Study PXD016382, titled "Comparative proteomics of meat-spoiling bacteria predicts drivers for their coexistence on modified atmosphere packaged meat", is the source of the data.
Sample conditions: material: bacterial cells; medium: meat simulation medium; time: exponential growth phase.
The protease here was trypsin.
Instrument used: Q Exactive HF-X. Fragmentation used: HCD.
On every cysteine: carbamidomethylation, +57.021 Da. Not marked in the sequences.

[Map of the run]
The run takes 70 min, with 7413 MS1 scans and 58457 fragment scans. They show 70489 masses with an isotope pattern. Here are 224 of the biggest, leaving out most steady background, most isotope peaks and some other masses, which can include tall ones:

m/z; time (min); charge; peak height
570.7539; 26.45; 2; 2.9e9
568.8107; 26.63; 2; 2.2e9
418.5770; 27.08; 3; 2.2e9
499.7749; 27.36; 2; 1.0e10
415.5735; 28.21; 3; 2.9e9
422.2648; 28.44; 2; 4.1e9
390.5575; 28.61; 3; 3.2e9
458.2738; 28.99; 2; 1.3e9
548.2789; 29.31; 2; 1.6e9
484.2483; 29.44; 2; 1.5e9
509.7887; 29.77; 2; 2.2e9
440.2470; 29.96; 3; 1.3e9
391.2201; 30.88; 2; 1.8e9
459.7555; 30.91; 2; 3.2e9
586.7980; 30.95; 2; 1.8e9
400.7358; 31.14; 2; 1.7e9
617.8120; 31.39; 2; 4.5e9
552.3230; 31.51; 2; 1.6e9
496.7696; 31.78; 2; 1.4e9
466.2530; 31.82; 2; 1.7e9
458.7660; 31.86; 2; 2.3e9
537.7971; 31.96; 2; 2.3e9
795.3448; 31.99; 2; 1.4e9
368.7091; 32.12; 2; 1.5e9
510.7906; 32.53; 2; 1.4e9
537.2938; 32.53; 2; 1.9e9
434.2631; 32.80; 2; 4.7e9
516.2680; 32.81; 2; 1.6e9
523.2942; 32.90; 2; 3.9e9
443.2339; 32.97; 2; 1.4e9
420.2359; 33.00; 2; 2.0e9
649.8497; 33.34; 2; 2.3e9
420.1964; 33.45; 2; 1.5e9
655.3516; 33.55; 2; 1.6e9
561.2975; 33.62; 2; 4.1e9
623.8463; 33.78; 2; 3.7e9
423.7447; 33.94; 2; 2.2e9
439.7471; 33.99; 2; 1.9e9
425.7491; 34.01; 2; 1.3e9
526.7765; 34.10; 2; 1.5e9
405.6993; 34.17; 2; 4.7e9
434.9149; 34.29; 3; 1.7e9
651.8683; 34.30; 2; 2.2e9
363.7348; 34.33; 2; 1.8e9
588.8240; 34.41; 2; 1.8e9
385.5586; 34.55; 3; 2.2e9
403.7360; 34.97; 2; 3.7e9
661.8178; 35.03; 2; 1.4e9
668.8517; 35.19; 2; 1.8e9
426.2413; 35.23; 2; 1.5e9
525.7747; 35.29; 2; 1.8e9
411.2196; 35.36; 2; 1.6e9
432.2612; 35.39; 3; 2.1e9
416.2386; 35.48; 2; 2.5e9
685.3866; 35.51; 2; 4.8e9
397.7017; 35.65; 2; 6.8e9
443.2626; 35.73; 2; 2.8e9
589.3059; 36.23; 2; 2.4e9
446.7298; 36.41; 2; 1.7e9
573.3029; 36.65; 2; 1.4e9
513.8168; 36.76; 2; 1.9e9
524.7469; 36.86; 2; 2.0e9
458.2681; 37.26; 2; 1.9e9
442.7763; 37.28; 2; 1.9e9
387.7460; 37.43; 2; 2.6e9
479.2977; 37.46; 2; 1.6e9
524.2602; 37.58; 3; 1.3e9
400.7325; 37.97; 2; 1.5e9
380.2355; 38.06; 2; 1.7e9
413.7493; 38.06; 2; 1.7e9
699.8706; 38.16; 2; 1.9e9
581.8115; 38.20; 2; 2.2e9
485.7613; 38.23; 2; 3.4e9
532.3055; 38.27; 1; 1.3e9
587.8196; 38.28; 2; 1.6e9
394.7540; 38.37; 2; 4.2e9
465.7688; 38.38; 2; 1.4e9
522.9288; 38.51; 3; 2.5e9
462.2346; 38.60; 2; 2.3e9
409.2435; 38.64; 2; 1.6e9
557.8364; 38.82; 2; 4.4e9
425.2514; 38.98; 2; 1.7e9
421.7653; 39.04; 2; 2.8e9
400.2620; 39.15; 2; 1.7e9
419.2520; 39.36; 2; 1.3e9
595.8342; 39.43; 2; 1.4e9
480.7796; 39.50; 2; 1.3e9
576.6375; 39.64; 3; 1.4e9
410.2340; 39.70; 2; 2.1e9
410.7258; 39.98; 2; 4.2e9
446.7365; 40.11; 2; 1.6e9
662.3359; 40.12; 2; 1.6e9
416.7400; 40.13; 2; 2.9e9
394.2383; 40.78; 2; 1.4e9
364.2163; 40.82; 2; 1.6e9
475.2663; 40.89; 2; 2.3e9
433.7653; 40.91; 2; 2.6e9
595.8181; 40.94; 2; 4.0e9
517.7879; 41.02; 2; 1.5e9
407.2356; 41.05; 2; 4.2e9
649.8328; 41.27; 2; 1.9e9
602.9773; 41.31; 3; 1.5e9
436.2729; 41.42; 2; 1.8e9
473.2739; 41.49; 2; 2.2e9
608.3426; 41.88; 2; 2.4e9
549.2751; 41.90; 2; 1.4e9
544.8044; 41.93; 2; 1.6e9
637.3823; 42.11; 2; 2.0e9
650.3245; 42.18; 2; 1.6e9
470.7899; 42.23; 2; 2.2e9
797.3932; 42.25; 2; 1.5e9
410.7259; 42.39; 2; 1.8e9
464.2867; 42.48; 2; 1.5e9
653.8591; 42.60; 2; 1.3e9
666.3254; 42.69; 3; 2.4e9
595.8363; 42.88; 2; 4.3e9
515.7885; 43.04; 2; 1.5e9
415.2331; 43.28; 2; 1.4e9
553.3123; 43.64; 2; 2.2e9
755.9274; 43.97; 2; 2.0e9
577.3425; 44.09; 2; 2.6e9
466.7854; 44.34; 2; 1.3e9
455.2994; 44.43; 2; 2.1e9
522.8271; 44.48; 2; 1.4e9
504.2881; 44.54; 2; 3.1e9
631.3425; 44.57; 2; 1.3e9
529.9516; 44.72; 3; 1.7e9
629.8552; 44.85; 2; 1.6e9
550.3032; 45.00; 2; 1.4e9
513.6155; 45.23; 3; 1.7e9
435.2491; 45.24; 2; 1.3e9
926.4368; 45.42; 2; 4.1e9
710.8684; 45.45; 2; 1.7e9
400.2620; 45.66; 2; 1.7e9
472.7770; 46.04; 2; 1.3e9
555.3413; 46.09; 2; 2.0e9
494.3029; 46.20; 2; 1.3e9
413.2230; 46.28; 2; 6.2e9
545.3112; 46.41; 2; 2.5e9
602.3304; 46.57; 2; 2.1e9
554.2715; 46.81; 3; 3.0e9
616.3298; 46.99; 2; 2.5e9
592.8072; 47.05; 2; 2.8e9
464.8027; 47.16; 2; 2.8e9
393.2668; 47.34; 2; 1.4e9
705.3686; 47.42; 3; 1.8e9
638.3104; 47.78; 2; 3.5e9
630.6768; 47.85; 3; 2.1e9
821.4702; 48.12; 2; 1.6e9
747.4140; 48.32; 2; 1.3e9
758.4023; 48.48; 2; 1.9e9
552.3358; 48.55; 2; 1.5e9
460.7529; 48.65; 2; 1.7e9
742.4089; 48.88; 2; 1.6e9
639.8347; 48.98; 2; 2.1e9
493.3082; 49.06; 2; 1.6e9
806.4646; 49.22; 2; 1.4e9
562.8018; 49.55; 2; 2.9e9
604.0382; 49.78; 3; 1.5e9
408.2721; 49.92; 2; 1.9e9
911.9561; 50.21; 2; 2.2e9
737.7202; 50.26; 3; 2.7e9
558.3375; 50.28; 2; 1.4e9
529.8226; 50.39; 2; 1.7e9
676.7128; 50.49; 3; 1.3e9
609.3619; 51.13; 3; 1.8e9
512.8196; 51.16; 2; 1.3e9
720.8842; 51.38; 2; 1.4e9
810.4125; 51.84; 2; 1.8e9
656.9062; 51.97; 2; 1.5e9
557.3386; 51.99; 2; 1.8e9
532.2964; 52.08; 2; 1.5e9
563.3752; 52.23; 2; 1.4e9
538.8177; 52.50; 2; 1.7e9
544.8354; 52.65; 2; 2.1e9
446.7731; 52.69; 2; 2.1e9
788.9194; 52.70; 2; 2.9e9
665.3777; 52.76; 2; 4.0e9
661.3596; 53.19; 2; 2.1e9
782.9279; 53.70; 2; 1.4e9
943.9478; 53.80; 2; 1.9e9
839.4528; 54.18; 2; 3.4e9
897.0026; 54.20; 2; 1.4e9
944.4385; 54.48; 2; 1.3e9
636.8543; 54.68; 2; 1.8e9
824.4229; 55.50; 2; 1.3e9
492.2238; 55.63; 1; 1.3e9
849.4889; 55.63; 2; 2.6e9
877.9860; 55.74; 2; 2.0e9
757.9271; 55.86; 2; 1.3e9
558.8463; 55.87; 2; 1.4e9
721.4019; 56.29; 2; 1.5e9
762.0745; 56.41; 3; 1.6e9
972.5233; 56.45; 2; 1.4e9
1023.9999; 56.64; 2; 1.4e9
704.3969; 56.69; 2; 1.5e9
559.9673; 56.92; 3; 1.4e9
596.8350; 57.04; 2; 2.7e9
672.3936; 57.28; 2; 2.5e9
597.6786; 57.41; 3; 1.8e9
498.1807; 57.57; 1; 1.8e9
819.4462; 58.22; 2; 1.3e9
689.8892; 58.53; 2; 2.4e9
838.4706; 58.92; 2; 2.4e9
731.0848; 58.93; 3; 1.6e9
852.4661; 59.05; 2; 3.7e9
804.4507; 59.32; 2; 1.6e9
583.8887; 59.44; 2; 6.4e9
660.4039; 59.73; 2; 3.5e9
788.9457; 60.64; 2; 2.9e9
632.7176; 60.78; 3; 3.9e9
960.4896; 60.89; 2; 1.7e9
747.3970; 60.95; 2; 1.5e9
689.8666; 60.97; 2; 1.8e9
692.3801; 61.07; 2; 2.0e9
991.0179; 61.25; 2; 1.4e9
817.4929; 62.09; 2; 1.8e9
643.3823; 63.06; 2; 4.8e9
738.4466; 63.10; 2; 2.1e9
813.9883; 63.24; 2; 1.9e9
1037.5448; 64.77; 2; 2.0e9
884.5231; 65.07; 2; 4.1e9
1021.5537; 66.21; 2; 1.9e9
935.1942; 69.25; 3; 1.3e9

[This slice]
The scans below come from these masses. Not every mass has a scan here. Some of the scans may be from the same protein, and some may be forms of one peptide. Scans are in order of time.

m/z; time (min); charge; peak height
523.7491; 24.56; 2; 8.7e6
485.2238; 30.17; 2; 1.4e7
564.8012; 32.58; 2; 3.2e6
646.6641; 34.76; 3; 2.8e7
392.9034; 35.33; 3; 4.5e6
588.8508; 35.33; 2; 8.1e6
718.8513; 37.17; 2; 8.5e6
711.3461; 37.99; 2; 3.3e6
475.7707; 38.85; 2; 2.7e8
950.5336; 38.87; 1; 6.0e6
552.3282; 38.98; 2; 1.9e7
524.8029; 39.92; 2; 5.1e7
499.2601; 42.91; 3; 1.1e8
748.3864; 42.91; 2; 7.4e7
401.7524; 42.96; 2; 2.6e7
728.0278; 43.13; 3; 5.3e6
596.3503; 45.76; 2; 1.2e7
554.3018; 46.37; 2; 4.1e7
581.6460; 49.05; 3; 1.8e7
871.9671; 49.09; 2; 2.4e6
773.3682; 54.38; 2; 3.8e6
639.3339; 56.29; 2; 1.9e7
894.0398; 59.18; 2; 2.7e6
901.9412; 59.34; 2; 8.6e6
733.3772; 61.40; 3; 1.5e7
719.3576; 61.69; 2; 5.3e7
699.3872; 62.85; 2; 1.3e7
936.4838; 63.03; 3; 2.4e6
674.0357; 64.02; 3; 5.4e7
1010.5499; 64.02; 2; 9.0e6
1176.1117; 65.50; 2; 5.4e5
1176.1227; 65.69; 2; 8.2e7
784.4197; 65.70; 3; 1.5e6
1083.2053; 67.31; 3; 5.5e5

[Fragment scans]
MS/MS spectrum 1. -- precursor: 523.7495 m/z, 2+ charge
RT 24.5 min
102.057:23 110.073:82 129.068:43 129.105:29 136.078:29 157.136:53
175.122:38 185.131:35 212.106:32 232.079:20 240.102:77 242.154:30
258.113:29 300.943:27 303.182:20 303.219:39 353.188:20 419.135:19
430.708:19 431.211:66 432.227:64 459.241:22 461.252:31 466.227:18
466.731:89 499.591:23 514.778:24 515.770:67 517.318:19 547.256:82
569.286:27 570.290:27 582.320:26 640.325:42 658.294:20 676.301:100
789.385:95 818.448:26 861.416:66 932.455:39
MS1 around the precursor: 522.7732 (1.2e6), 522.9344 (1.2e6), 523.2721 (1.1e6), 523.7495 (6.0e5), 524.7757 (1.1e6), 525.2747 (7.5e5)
Marked peaks:
y1 175.122
y3 432.227
y4 547.256
y5 676.301
y6 789.385
b2 258.113
y5-H2O 658.294
b2-H2O 240.102
b3-H2O 353.188
a1 102.057
Assignment: EQLEDQER (confidence 0.95)

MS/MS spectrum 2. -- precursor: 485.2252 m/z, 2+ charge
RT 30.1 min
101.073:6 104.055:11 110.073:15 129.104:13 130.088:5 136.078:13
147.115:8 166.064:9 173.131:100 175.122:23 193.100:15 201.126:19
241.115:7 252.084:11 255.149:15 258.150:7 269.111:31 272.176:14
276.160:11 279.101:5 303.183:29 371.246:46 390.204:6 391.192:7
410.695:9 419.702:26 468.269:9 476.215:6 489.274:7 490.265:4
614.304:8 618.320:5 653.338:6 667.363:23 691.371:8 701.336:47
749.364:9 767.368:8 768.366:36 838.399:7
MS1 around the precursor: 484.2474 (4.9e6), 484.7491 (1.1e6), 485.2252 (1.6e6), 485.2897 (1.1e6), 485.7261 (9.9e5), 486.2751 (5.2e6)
Marked peaks:
y1 175.122
y4 614.304
y5 701.336
y6 838.399
y6++ 419.702
b2 269.111
y6-H2O++ 410.695
a2 241.115
parent-H2O++ 476.215
immonium M 104.055
immonium H 110.073
immonium Y 136.078
Assignment: MHSEFYR (confidence 0.99)

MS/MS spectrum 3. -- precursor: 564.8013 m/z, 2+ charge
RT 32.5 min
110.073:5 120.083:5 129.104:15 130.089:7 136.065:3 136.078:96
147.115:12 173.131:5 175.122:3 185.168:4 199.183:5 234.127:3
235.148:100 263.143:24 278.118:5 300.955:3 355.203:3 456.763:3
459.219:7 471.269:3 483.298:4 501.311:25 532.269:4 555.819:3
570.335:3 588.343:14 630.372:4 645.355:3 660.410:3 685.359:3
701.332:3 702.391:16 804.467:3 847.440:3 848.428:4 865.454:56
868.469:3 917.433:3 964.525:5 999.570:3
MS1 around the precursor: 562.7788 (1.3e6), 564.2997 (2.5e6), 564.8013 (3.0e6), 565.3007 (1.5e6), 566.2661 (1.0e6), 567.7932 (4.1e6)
Marked peaks:
y1 147.115
y5 501.311
y6 588.343
y7 702.391
y8 865.454
y9 964.525
b2 263.143
y1-H2O 129.104
y1-NH3 130.089
y5-H2O 483.298
y6-H2O 570.335
y7-NH3 685.359
y8-H2O 847.440
y8-NH3 848.428
a2 235.148
int(YN) 278.118
int(PGTV) 355.203
immonium Y 136.078
Assignment: YVYNSPGTVK via the M+1 peak (confidence 0.90)

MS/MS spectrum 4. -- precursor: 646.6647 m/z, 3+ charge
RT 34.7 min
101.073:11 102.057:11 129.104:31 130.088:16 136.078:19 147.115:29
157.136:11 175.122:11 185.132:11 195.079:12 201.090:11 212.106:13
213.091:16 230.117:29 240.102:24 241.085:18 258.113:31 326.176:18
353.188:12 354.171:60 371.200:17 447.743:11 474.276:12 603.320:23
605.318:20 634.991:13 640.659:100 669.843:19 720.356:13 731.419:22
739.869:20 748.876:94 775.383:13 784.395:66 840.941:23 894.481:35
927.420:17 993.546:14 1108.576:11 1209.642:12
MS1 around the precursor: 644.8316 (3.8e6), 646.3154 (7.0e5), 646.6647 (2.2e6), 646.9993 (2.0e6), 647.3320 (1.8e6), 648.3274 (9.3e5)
Marked peaks:
y1 147.115
y4 474.276
y5 603.320
y6 731.419
y7 894.481
y7++ 447.743
y8 993.546
y9 1108.576
y10 1209.642
y10++ 605.318
y11++ 669.843
y12++ 720.356
y13++ 748.876
y14++ 784.395
y15++ 840.941
b2 258.113
b3 371.200
y1-H2O 129.104
y1-NH3 130.088
y13-H2O++ 739.869
y14-H2O++ 775.383
b2-H2O 240.102
b2-NH3 241.085
b3-H2O 353.188
b3-NH3 354.171
b9-H2O 927.420
a1 101.073
a2 230.117
parent-H2O+++ 640.659
int(LA-CO) 157.136
int(LA) 185.132
immonium E 102.057
immonium Y 136.078
Assignment: QELAGTETDVYKENNVK (confidence 0.99)

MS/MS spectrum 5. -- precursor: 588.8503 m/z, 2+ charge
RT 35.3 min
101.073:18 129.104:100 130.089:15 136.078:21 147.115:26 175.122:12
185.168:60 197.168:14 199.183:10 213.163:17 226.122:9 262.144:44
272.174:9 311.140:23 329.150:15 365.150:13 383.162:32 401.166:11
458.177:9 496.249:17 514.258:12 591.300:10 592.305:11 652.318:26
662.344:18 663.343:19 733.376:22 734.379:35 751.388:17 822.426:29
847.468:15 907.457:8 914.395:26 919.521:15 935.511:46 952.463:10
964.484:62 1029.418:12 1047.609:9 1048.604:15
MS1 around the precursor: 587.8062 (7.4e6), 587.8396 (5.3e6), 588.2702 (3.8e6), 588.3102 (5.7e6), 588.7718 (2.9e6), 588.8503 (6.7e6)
Marked peaks:
y1 175.122
y6 652.318
y7 751.388
y8 822.426
y9 935.511
y10 1048.604
y7-H2O 733.376
Assignment: KIIAVGTTSMR (confidence 0.99)

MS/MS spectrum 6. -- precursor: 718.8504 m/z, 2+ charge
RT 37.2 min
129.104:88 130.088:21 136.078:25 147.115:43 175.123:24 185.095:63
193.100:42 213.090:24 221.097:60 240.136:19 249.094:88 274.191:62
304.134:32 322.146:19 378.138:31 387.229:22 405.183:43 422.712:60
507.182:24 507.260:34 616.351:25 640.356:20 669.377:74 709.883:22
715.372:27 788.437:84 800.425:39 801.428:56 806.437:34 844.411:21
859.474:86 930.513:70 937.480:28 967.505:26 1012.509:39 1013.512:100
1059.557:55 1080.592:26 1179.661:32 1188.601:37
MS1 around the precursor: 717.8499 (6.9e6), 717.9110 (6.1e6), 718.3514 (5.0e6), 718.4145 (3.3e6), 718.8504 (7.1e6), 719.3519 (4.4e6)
Marked peaks:
y1 175.123
y2 274.191
y5 616.351
y7 788.437
y8 859.474
y9 930.513
y10 1059.557
y11 1188.601
b2 249.094
b3 378.138
b4 507.182
b2-CH4SO 185.095
a2 221.097
Assignment: M[Oxidation]TEEAAATLNDVR (confidence 0.99)
Probable second peptide in the scan: TTAIIMHPSPVNR, 2+, precursor 718.90. Ions: b4 387.229, y6 669.377, y7 806.437, y8 937.480

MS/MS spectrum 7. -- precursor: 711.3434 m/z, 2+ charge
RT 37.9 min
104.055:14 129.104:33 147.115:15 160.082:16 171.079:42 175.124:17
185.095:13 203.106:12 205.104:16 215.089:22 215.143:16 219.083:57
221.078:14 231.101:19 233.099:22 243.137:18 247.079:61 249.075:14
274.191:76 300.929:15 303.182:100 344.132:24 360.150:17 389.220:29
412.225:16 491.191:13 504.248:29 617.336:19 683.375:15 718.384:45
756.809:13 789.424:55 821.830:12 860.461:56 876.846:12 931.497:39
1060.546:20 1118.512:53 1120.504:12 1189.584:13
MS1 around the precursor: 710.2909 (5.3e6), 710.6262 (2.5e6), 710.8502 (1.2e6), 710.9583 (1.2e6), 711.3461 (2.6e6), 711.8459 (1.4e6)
Marked peaks:
y1 175.124
y2 274.191
y3 389.220
y4 504.248
y5 617.336
y6 718.384
y7 789.424
y8 860.461
y9 931.497
y10 1060.546
y11 1189.584
b2 233.099
b4 491.191
b2-H2O 215.089
b3-H2O 344.132
a2 205.104
int(TE-CO) 203.106
int(TL) 215.143
int(TE) 231.101
immonium M 104.055
Assignment: MTEEAAATLN[Deamidated]DVR (confidence 0.99)

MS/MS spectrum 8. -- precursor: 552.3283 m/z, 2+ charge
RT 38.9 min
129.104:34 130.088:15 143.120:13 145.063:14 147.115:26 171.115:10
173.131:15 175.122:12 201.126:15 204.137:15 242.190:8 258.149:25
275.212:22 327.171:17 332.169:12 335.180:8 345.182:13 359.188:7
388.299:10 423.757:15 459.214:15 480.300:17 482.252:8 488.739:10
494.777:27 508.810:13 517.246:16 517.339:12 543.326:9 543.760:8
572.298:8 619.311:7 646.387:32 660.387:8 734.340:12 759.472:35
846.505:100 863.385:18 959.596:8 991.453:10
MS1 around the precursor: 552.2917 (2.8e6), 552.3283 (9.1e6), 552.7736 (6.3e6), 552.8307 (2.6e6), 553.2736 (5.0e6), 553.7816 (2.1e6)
Marked peaks:
y1 147.115
y2 275.212
y3 388.299
y4 517.339
y5 646.387
y6 759.472
y7 846.505
y7++ 423.757
y8 959.596
y8++ 480.300
y9++ 508.810
b2 145.063
b3 258.149
b4 345.182
y1-H2O 129.104
y1-NH3 130.088
b4-H2O 327.171
parent-H2O++ 543.326
int(GL-CO) 143.120
int(GL) 171.115
int(LS-CO) 173.131
int(LS) 201.126
int(IK) 242.190
int(SLEE) 459.214
Assignment: SGLSLEEIKK (confidence 0.99)

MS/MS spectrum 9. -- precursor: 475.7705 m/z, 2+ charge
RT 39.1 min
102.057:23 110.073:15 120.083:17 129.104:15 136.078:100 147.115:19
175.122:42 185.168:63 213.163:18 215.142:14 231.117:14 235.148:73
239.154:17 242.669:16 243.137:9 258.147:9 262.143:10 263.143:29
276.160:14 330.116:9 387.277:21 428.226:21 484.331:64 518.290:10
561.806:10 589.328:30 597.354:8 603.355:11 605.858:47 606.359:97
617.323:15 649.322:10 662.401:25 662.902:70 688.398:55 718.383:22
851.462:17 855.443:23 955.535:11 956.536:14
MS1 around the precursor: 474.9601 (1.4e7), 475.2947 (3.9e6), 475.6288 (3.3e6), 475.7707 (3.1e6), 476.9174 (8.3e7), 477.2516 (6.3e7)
Marked peaks:
y1 147.115
y2 276.160
y4 518.290
y5 589.328
y6 688.398
y7 851.462
b2 263.143
y1-H2O 129.104
y2-H2O 258.147
a2 235.148
immonium E 102.057
immonium Y 136.078
Assignment: VYVALEEK (confidence 0.99)

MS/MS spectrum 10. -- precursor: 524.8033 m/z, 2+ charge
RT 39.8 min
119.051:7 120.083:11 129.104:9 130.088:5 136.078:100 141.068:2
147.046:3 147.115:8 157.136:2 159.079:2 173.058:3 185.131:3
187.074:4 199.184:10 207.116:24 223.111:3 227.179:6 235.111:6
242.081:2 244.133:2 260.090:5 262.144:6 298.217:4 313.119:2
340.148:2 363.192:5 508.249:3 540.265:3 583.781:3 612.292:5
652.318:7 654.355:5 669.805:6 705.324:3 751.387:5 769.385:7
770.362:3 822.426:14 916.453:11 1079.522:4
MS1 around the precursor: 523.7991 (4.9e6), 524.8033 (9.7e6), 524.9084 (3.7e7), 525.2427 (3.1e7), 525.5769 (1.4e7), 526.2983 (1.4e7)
Compared with scan 5, this peptide measures about 128.09 Da lighter. Shared peaks include scan 5's y6, y7 and y8.
Marked peaks:
y6 652.318
y7 751.387
y8 822.426
b2 227.179
b3 298.217
a2 199.184
Assignment: IIAVGTTSMR (confidence 0.70) / something else (confidence 0.30)
Probable second peptide in the scan: YADGSYFDKYTDK, 3+, precursor 524.91. Ions: y1 147.115, b2 235.111, y2 262.144, y3 363.192, y5 654.355, y6 769.385, y7 916.453, y8 1079.522

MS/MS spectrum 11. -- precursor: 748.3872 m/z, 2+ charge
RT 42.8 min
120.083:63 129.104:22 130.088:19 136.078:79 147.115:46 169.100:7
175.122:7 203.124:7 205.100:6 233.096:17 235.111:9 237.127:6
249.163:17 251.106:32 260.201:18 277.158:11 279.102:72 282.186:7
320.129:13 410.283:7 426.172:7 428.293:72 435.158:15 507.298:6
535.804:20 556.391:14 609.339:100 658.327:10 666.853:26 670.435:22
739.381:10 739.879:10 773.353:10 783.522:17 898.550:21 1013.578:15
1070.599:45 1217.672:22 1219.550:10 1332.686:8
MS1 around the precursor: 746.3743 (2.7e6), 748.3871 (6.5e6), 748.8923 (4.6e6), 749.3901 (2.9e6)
Marked peaks:
y1 147.115
y2 260.201
y4 428.293
y5 556.391
y6 670.435
y7 783.522
y8 898.550
y9 1013.578
y9++ 507.298
y10 1070.599
y10++ 535.804
y11 1217.672
y11++ 609.339
y12++ 666.853
b2 279.102
b3 426.172
y1-H2O 129.104
y1-NH3 130.088
y4-H2O 410.283
b11-NH3 1219.550
a2 251.106
parent-H2O++ 739.381
parent-NH3++ 739.879
int(PA) 169.100
int(FG) 205.100
int(PAI) 282.186
int(DFG) 320.129
int(DFGD) 435.158
immonium F 120.083
immonium Y 136.078
Assignment: YDFGDDLNKPAIK (confidence 0.99)

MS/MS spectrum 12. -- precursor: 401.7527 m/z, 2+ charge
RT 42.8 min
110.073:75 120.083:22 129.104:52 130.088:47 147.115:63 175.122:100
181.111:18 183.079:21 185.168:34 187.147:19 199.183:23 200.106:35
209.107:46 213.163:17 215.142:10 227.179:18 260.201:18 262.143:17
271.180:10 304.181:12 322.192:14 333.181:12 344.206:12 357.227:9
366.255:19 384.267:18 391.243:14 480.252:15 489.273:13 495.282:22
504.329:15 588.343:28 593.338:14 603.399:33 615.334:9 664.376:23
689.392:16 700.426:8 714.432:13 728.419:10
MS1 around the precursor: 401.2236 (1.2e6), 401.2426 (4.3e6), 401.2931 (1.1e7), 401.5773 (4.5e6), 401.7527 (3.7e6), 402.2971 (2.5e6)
Marked peaks:
y1 147.115
y2 260.201
y3 391.243
y4 504.329
y5 603.399
b2 200.106
y1-H2O 129.104
y1-NH3 130.088
y6-NH3 714.432
b2-NH3 183.079
a3 271.180
int(VLM) 344.206
Assignment: AQVLMLK (confidence 0.99)

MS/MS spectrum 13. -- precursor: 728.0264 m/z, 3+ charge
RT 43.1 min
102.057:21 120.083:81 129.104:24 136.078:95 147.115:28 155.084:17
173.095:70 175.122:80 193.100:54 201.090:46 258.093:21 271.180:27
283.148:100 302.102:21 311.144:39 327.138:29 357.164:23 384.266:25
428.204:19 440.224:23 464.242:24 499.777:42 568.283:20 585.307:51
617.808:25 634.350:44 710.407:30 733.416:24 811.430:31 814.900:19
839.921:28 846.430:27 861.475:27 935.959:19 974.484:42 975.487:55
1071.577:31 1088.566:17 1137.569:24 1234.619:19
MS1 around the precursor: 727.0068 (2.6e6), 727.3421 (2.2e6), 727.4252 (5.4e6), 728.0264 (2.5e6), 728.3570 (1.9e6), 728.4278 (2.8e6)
Marked peaks:
y1 147.115
y4 464.242
y6 634.350
y7 733.416
y8 861.475
b5 585.307
y1-H2O 129.104
b5-NH3 568.283
immonium E 102.057
immonium F 120.083
Assignment: KNDNIPSEM[Oxidation]FEQVGISTEK (confidence 0.90)

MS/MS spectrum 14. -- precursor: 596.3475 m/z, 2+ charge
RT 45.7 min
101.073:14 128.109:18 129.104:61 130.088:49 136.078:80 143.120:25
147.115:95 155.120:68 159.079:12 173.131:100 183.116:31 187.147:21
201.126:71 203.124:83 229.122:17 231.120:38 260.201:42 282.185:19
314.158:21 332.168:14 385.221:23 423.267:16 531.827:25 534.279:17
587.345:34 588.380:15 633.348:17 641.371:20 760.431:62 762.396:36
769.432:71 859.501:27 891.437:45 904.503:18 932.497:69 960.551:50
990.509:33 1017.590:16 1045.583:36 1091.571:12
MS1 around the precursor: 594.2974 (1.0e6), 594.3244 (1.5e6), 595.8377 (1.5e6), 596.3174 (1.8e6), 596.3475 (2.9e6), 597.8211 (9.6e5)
Marked peaks:
y1 147.115
y2 260.201
y3 423.267
y8++ 531.827
b5 641.371
b6 769.432
b6++ 385.221
b7 932.497
b8 1045.583
y1-H2O 129.104
y1-NH3 130.088
a7 904.503
a8 1017.590
parent-H2O++ 587.345
immonium Q 101.073
immonium Y 136.078
Assignment: ERELLQYLK (confidence 0.99)
Probable second peptide in the scan: VMTVGDTQLVK, 2+, precursor 595.83. Ions: b2 231.120, b3 332.168, y5 588.380, y7 760.431, y8 859.501, y9 960.551

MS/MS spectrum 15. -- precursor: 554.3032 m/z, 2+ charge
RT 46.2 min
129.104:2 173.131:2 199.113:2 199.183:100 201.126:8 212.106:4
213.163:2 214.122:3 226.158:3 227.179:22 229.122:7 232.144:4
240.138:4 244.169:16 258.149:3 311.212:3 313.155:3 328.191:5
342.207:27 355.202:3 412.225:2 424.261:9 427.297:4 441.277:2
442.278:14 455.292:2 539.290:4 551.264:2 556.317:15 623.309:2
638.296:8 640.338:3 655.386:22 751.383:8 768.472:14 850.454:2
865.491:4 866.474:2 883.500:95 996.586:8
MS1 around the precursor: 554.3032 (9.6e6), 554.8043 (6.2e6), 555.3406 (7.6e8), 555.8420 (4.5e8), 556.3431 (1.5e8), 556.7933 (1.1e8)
Marked peaks:
y2 232.144
y5 551.264
y6 638.296
y7 751.383
y8 850.454
b3 258.149
b3-H2O 240.138
a2 129.104
Assignment: VGTVLSFGDGR (confidence 0.90)

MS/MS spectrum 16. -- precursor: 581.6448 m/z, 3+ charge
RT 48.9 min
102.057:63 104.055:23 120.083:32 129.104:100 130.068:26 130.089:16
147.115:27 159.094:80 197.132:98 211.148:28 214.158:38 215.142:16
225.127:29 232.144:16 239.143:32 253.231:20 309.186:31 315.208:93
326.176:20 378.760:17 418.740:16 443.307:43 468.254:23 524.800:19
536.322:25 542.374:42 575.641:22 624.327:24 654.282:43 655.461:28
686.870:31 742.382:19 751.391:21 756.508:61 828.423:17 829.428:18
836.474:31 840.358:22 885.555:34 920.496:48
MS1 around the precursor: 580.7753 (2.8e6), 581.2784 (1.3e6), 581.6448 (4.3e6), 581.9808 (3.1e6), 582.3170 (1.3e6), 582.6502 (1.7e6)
Marked peaks:
y1 147.115
y3 315.208
y4 443.307
y5 542.374
y6 655.461
y7 756.508
y7++ 378.760
y8 885.555
y9++ 536.322
y12++ 686.870
y13++ 751.391
y1-H2O 129.104
y1-NH3 130.089
y13-H2O++ 742.382
b2-NH3 225.127
b6-H2O 654.282
b7-H2O 840.358
a2 214.158
parent-H2O+++ 575.641
int(TL-H2O) 197.132
int(TL) 215.142
immonium E 102.057
immonium W 159.094
Assignment: QLEGDEWETLVKPAK (confidence 0.99)

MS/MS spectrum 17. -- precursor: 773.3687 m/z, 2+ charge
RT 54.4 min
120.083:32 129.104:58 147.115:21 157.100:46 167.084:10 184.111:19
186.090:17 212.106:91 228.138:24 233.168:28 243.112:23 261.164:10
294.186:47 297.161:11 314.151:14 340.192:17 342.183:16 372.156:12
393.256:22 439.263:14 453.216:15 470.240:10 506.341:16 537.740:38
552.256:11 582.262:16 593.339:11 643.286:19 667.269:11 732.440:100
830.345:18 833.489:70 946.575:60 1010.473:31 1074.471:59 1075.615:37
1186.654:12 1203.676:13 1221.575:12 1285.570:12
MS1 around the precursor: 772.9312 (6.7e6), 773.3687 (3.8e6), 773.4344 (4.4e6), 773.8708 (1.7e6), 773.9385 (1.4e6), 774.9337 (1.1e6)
Marked peaks:
y4 552.256
y6 830.345
y8 1074.471
y8++ 537.740
y10 1285.570
y10++ 643.286
b2 261.164
y8-CH4SO 1010.473
y10-CH4SO 1221.575
a2 233.168
immonium F 120.083
Assignment: FLPNPFYDETM[Oxidation]R (confidence 0.90)
Probable second peptide in the scan: GVANQELTPELVFK, 2+, precursor 772.93. Ions: y1 147.115, b2 157.100, b3 228.138, y2 294.186, b4 342.183, y3 393.256, b5 470.240, y4 506.341, y6 732.440, y7 833.489, y8 946.575, y9 1075.615, y10 1203.676

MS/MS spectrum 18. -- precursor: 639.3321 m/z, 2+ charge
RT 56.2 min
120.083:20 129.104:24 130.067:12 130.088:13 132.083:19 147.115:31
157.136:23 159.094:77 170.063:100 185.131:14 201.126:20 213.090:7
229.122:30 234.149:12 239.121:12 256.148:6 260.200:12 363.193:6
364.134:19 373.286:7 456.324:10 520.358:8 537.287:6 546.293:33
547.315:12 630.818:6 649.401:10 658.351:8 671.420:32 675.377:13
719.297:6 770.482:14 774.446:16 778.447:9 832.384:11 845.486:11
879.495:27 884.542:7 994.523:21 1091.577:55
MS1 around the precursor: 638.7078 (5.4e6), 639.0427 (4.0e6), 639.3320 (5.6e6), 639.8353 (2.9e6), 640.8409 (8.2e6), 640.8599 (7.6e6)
Marked peaks:
y1 147.115
y2 260.200
y3 373.286
y4 520.358
y5 649.401
y6 778.447
y7 879.495
y8 994.523
y9 1091.577
y9++ 546.293
y1-H2O 129.104
y1-NH3 130.088
y9-H2O++ 537.287
a2 256.148
parent-NH3++ 630.818
int(PD) 213.090
int(PDTEEF) 719.297
immonium F 120.083
immonium W 159.094
Assignment: WPDTEEFLIK (confidence 0.99)
Probable second peptide in the scan: VEIKPLGFNAAVQALESK, 3+, precursor 638.71. Ions: b2 229.122, y2 234.149, y3 363.193, y5 547.315, y6 675.377, y7 774.446, y8 845.486, b8 884.542

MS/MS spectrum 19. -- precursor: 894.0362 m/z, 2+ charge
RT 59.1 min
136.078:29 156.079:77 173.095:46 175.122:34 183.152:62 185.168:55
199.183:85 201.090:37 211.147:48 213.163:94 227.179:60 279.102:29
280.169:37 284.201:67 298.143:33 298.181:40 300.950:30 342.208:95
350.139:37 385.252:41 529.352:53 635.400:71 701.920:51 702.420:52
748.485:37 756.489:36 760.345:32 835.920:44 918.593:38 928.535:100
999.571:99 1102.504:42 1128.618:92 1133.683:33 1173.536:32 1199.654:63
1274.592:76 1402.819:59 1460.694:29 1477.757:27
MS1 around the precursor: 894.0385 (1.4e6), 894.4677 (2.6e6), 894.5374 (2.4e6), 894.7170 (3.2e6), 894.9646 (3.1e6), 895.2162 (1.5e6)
Marked peaks: -
Assignment: unknown

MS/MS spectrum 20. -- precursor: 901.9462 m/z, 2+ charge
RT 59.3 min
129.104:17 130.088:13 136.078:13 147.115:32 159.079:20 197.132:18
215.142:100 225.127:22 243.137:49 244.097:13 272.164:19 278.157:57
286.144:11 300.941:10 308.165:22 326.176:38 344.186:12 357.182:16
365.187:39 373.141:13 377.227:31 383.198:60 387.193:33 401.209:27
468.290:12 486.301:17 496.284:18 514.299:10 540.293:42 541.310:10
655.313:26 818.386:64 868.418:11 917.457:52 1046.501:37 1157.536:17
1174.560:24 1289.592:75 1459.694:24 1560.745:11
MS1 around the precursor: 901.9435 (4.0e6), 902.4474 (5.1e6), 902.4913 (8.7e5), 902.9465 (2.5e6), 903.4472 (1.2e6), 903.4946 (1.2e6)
Marked peaks:
y1 147.115
y2 278.157
y3 377.227
y4 540.293
y6 818.386
y7 917.457
y8 1046.501
y9 1174.560
y10 1289.592
y12 1459.694
y13 1560.745
b2 243.137
b3 344.186
b4 401.209
b5 514.299
y1-H2O 129.104
y1-NH3 130.088
y9-NH3 1157.536
b2-H2O 225.127
b3-H2O 326.176
b4-H2O 383.198
b5-H2O 496.284
b8-H2O 868.418
a2 215.142
a5 486.301
int(TG) 159.079
int(DQ) 244.097
int(LTG) 272.164
int(GLD) 286.144
int(LDQ) 357.182
int(DQE) 373.141
int(TGLD) 387.193
immonium Y 136.078
Assignment: ELTGLDQEVYDYVMK (confidence 0.99)

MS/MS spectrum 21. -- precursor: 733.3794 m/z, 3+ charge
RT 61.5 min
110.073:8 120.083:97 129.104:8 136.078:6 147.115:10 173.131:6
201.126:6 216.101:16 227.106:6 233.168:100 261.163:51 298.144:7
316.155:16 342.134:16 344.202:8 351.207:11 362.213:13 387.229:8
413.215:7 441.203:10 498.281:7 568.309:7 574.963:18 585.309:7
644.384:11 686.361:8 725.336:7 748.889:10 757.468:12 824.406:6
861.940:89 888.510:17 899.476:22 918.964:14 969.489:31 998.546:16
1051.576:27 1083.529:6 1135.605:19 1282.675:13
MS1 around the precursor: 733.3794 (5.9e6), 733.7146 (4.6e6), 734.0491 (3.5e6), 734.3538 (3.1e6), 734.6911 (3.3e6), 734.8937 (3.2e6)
Marked peaks:
y1 147.115
y3 351.207
y4 498.281
y5 585.309
y6 686.361
y8 899.476
y9 998.546
y10 1135.605
y10++ 568.309
y11 1282.675
y13++ 748.889
y15++ 861.940
y16++ 918.964
y17++ 969.489
b2 261.163
b3 362.213
y1-H2O 129.104
b3-H2O 344.202
a2 233.168
int(TN) 216.101
int(PE) 227.106
int(PED) 342.134
int(PEDV) 441.203
int(PEDVFH) 725.336
immonium H 110.073
immonium F 120.083
Assignment: FLTNPEDVFHVNVTSFGFK (confidence 0.99)
Probable second peptide in the scan: LSDVYMINELLR, 2+, precursor 733.40. Ions: b2 201.126, b3 316.155, y5 644.384, y6 757.468, y7 888.510, y8 1051.576

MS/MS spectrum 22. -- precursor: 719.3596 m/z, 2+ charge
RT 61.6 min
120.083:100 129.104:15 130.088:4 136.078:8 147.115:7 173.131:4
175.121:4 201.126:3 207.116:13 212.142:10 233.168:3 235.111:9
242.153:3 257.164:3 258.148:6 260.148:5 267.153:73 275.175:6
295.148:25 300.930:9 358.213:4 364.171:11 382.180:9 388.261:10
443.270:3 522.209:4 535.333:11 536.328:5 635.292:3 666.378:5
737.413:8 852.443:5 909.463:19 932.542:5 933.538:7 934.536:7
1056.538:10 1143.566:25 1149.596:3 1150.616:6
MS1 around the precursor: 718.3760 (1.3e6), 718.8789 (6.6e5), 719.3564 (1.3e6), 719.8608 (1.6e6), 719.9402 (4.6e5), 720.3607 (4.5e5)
Marked peaks:
y1 147.115
y2 275.175
y3 388.261
y4 535.333
y5 666.378
y6 737.413
y7 852.443
y8 909.463
y9 1056.538
y10 1143.566
b2 295.148
b3 382.180
y1-H2O 129.104
y1-NH3 130.088
y2-H2O 257.164
y2-NH3 258.148
b3-H2O 364.171
a2 267.153
int(FS-CO) 207.116
int(FS) 235.111
int(LQ) 242.153
immonium F 120.083
Assignment: FFSFGDAMFLQK (confidence 0.99)

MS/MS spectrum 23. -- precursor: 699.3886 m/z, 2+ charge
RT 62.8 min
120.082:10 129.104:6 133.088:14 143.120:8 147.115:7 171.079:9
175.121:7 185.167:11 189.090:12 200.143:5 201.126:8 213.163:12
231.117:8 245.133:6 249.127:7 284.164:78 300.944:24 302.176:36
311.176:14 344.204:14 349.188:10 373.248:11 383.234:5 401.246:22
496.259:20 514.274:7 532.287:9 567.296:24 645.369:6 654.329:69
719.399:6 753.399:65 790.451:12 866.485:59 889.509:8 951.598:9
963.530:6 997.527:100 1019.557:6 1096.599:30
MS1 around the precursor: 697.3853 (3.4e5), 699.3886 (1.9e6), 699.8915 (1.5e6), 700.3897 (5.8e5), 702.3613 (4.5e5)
Marked peaks:
y1 175.121
y3 349.188
y4 496.259
y5 567.296
y6 654.329
y7 753.399
y8 866.485
y9 997.527
y10 1096.599
b2 189.090
b3 302.176
b4 401.246
b5 532.287
b6 645.369
b2-H2O 171.079
b3-H2O 284.164
b4-H2O 383.234
b5-H2O 514.274
a4 373.248
int(LV-CO) 185.167
int(LV) 213.163
int(VM) 231.117
int(ML) 245.133
int(LVM) 344.204
immonium F 120.082
Assignment: STLVMLVSAFSSR (confidence 0.99)

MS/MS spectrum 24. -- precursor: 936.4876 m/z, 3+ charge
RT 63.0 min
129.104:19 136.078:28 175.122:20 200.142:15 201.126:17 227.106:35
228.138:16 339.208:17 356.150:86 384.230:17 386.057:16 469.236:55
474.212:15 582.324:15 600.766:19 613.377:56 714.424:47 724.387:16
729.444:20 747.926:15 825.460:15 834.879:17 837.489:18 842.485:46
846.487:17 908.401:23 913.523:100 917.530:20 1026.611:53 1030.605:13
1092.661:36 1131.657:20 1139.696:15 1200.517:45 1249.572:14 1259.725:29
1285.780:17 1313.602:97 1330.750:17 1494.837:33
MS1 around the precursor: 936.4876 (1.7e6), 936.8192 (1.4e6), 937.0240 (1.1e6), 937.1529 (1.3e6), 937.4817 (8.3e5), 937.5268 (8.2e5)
Marked peaks:
y1 175.122
y5 613.377
y6 714.424
y7 842.485
y8 913.523
y9 1026.611
y10 1139.696
y13 1494.837
y13++ 747.926
b7 908.401
b9 1200.517
b9++ 600.766
b10 1313.602
b13++ 834.879
y7-NH3 825.460
int(PE) 227.106
int(PEE) 356.150
int(ELPE) 469.236
int(PEELI) 582.324
immonium Y 136.078
Assignment: M[Oxidation]RVEDFNYELPEELIAQTPLLDR (confidence 0.90)
Probable second peptide in the scan: SLVDQAGATLAGMGIVIEK, 2+, precursor 937.02. Ions: b2 201.126, y8 846.487, y9 917.530, y10 1030.605, y11 1131.657, y13 1259.725

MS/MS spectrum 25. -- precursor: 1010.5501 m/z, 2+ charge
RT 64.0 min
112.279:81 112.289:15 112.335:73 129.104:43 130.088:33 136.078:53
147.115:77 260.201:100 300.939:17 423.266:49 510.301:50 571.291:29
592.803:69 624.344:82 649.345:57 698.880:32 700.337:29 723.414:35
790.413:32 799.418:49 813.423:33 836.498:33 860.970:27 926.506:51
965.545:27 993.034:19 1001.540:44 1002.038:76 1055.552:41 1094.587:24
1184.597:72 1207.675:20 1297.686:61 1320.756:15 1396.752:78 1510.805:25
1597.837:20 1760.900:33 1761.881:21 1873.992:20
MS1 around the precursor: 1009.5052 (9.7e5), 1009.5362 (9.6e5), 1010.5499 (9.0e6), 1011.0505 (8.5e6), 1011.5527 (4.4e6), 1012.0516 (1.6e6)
Marked peaks:
y1 147.115
y2 260.201
y3 423.266
y4 510.301
y5 624.344
y6 723.414
y7 836.498
y8 965.545
y9 1094.587
y10 1207.675
y11 1320.756
y14++ 860.970
b5 571.291
b6 700.337
b7 813.423
b8 926.506
b9 1055.552
b10 1184.597
b10++ 592.803
b11 1297.686
b11++ 649.345
b12 1396.752
b12++ 698.880
b13 1510.805
b14 1597.837
b14++ 799.418
b15 1760.900
b16 1873.992
y1-H2O 129.104
y1-NH3 130.088
b14-H2O++ 790.413
parent-H2O++ 1001.540
parent-NH3++ 1002.038
immonium Y 136.078
Assignment: GLERDEIIEELVNSYLK (confidence 0.99)

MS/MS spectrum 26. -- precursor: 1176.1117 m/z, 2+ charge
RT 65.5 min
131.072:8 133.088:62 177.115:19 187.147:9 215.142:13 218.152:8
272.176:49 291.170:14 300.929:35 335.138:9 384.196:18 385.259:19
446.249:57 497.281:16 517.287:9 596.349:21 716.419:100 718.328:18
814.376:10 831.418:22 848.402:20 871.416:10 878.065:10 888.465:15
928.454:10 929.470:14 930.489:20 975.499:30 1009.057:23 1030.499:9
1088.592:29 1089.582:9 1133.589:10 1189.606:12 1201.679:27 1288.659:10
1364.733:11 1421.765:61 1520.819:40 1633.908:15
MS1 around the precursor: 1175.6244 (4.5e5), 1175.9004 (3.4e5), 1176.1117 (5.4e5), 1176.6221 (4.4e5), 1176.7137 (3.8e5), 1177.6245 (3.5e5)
Marked peaks:
y2 272.176
y3 385.259
y6 716.419
y8 888.465
y9 975.499
y10 1088.592
y11 1201.679
y12 1364.733
y13 1421.765
y14 1520.819
y15 1633.908
y19++ 1009.057
b3 335.138
b7 718.328
b8 831.418
b9 930.489
b8-NH3 814.376
int(PTGQ) 384.196
int(PTGQI) 497.281
int(PTGQIV) 596.349
Assignment: GYNPTGQIVGYLLSGDPAYIPR (confidence 0.90)

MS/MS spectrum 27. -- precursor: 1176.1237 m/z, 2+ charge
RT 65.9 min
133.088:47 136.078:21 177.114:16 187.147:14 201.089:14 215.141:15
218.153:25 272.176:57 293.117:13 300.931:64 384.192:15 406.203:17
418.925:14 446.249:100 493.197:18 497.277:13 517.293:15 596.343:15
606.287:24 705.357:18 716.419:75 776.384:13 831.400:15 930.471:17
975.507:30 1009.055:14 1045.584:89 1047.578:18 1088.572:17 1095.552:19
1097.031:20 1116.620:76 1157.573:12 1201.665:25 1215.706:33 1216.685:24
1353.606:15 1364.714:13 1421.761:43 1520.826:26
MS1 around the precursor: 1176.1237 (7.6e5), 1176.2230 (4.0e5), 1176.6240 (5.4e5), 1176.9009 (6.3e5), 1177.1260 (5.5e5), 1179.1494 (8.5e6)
The same precursor as scan 26 and at about the same time. The peaks in common include that scan's y6, y9, y10, y11, y12, y13, y14 and y19++.
Marked peaks:
y2 272.176
y6 716.419
y9 975.507
y10 1088.572
y11 1201.665
y12 1364.714
y13 1421.761
y14 1520.826
y19++ 1009.055
b8 831.400
b9 930.471
int(PTGQ) 384.192
int(PTGQI) 497.277
int(PTGQIV) 596.343
immonium Y 136.078
Assignment: GYNPTGQIVGYLLSGDPAYIPR (confidence 0.90)

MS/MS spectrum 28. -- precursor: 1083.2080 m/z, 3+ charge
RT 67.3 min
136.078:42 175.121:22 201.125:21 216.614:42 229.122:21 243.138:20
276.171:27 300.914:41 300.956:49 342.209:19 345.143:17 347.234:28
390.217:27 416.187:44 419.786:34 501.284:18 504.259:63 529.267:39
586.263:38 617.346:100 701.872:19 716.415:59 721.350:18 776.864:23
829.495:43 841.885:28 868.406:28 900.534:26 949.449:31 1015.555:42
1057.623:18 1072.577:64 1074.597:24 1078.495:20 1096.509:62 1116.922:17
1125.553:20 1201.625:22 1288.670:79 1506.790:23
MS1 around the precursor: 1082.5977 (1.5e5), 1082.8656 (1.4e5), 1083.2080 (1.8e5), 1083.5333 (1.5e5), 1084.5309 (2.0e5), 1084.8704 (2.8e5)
Marked peaks:
y1 175.121
y2 276.171
y3 390.217
y4 504.259
y5 617.346
y6 716.415
y7 829.495
y8 900.534
y9 1015.555
y10 1072.577
y11 1201.625
y12 1288.670
b9 949.449
b10 1096.509
b14++ 776.864
b10-H2O 1078.495
int(LS) 201.125
int(LE) 243.138
int(PDMLE) 586.263
immonium Y 136.078
Assignment: ETGAYRDGVFPDMLEYLSEGDALVLNNTR via the M+2 peak (confidence 0.99)

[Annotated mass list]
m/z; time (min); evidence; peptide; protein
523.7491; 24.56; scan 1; EQLEDQER; queA
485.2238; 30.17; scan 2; MHSEFYR; queA
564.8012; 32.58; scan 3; YVYNSPGTVK via the M+1 peak; -
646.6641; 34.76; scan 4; QELAGTETDVYKENNVK; oppC
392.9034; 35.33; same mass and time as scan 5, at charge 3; KIIAVGTTSMR; queA
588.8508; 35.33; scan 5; KIIAVGTTSMR; queA
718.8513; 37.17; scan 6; M[Oxidation]TEEAAATLNDVR; queA
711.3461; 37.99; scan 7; MTEEAAATLN[Deamidated]DVR; queA
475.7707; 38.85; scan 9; VYVALEEK; yrzL
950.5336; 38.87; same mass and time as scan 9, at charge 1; VYVALEEK; yrzL
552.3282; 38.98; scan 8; SGLSLEEIKK; dhaK
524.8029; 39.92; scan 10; IIAVGTTSMR (uncertain); queA, if the peptide is right
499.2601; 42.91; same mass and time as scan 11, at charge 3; YDFGDDLNKPAIK; yrzL
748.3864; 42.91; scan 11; YDFGDDLNKPAIK; yrzL
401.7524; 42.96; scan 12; AQVLMLK; oppC
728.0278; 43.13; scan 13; KNDNIPSEM[Oxidation]FEQVGISTEK; oppC
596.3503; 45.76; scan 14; ERELLQYLK; RNase adapter RapZ (A0A291BV75)
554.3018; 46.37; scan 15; VGTVLSFGDGR; queA
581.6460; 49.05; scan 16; QLEGDEWETLVKPAK; queA
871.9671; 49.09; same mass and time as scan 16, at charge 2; QLEGDEWETLVKPAK; queA
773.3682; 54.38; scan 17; FLPNPFYDETM[Oxidation]R; RNase adapter RapZ (A0A291BV75)
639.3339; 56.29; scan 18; WPDTEEFLIK; RNase adapter RapZ (A0A291BV75)
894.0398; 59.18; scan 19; no label; -
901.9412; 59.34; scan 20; ELTGLDQEVYDYVMK; RNase adapter RapZ (A0A291BV75)
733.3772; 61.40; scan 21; FLTNPEDVFHVNVTSFGFK; RNase adapter RapZ (A0A291BV75)
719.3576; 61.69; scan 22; FFSFGDAMFLQK; queA
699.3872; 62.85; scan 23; STLVMLVSAFSSR; queA
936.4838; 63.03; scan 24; M[Oxidation]RVEDFNYELPEELIAQTPLLDR; queA
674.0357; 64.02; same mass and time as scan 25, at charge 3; GLERDEIIEELVNSYLK; yrzL
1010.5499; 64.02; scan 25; GLERDEIIEELVNSYLK; yrzL
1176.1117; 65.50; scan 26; GYNPTGQIVGYLLSGDPAYIPR; yrzL
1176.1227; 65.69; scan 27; GYNPTGQIVGYLLSGDPAYIPR; yrzL
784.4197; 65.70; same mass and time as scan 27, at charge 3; GYNPTGQIVGYLLSGDPAYIPR; yrzL
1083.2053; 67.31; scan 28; ETGAYRDGVFPDMLEYLSEGDALVLNNTR via the M+2 peak; queA

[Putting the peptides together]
- Scans 1, 2, 5, 6, 7, 15, 16, 22, 23, 24 and 28: 10 peptides of S-adenosylmethionine:tRNA ribosyltransferase-isomerase (queA, A0A1D2KIQ1). These scans cover residues 1-23, 34-62, 86-100, 104-114, 156-163, 224-243, 248-258, 303-315 and 332-343 of its 343 residues. Scan 10 may belong here too.
- Scans 4, 12 and 13: 3 peptides of ABC transporter permease (oppC, A0A1D2KNP5). These scans cover residues 5-23, 100-116 and 222-228 of its 340 residues.
- Scans 9, 11, 25, 26 and 27: 4 peptides of UPF0297 protein BTBSAS_110044 (yrzL, A0A2X0QDE3). These scans cover residues 11-23, 29-58 and 68-84 of its 90 residues.
- Scans 14, 17, 18, 20 and 21: 5 peptides of RNase adapter RapZ (CNY62_01025, A0A291BV75). These scans cover residues 126-134, 159-177 and 192-228 of its 291 residues.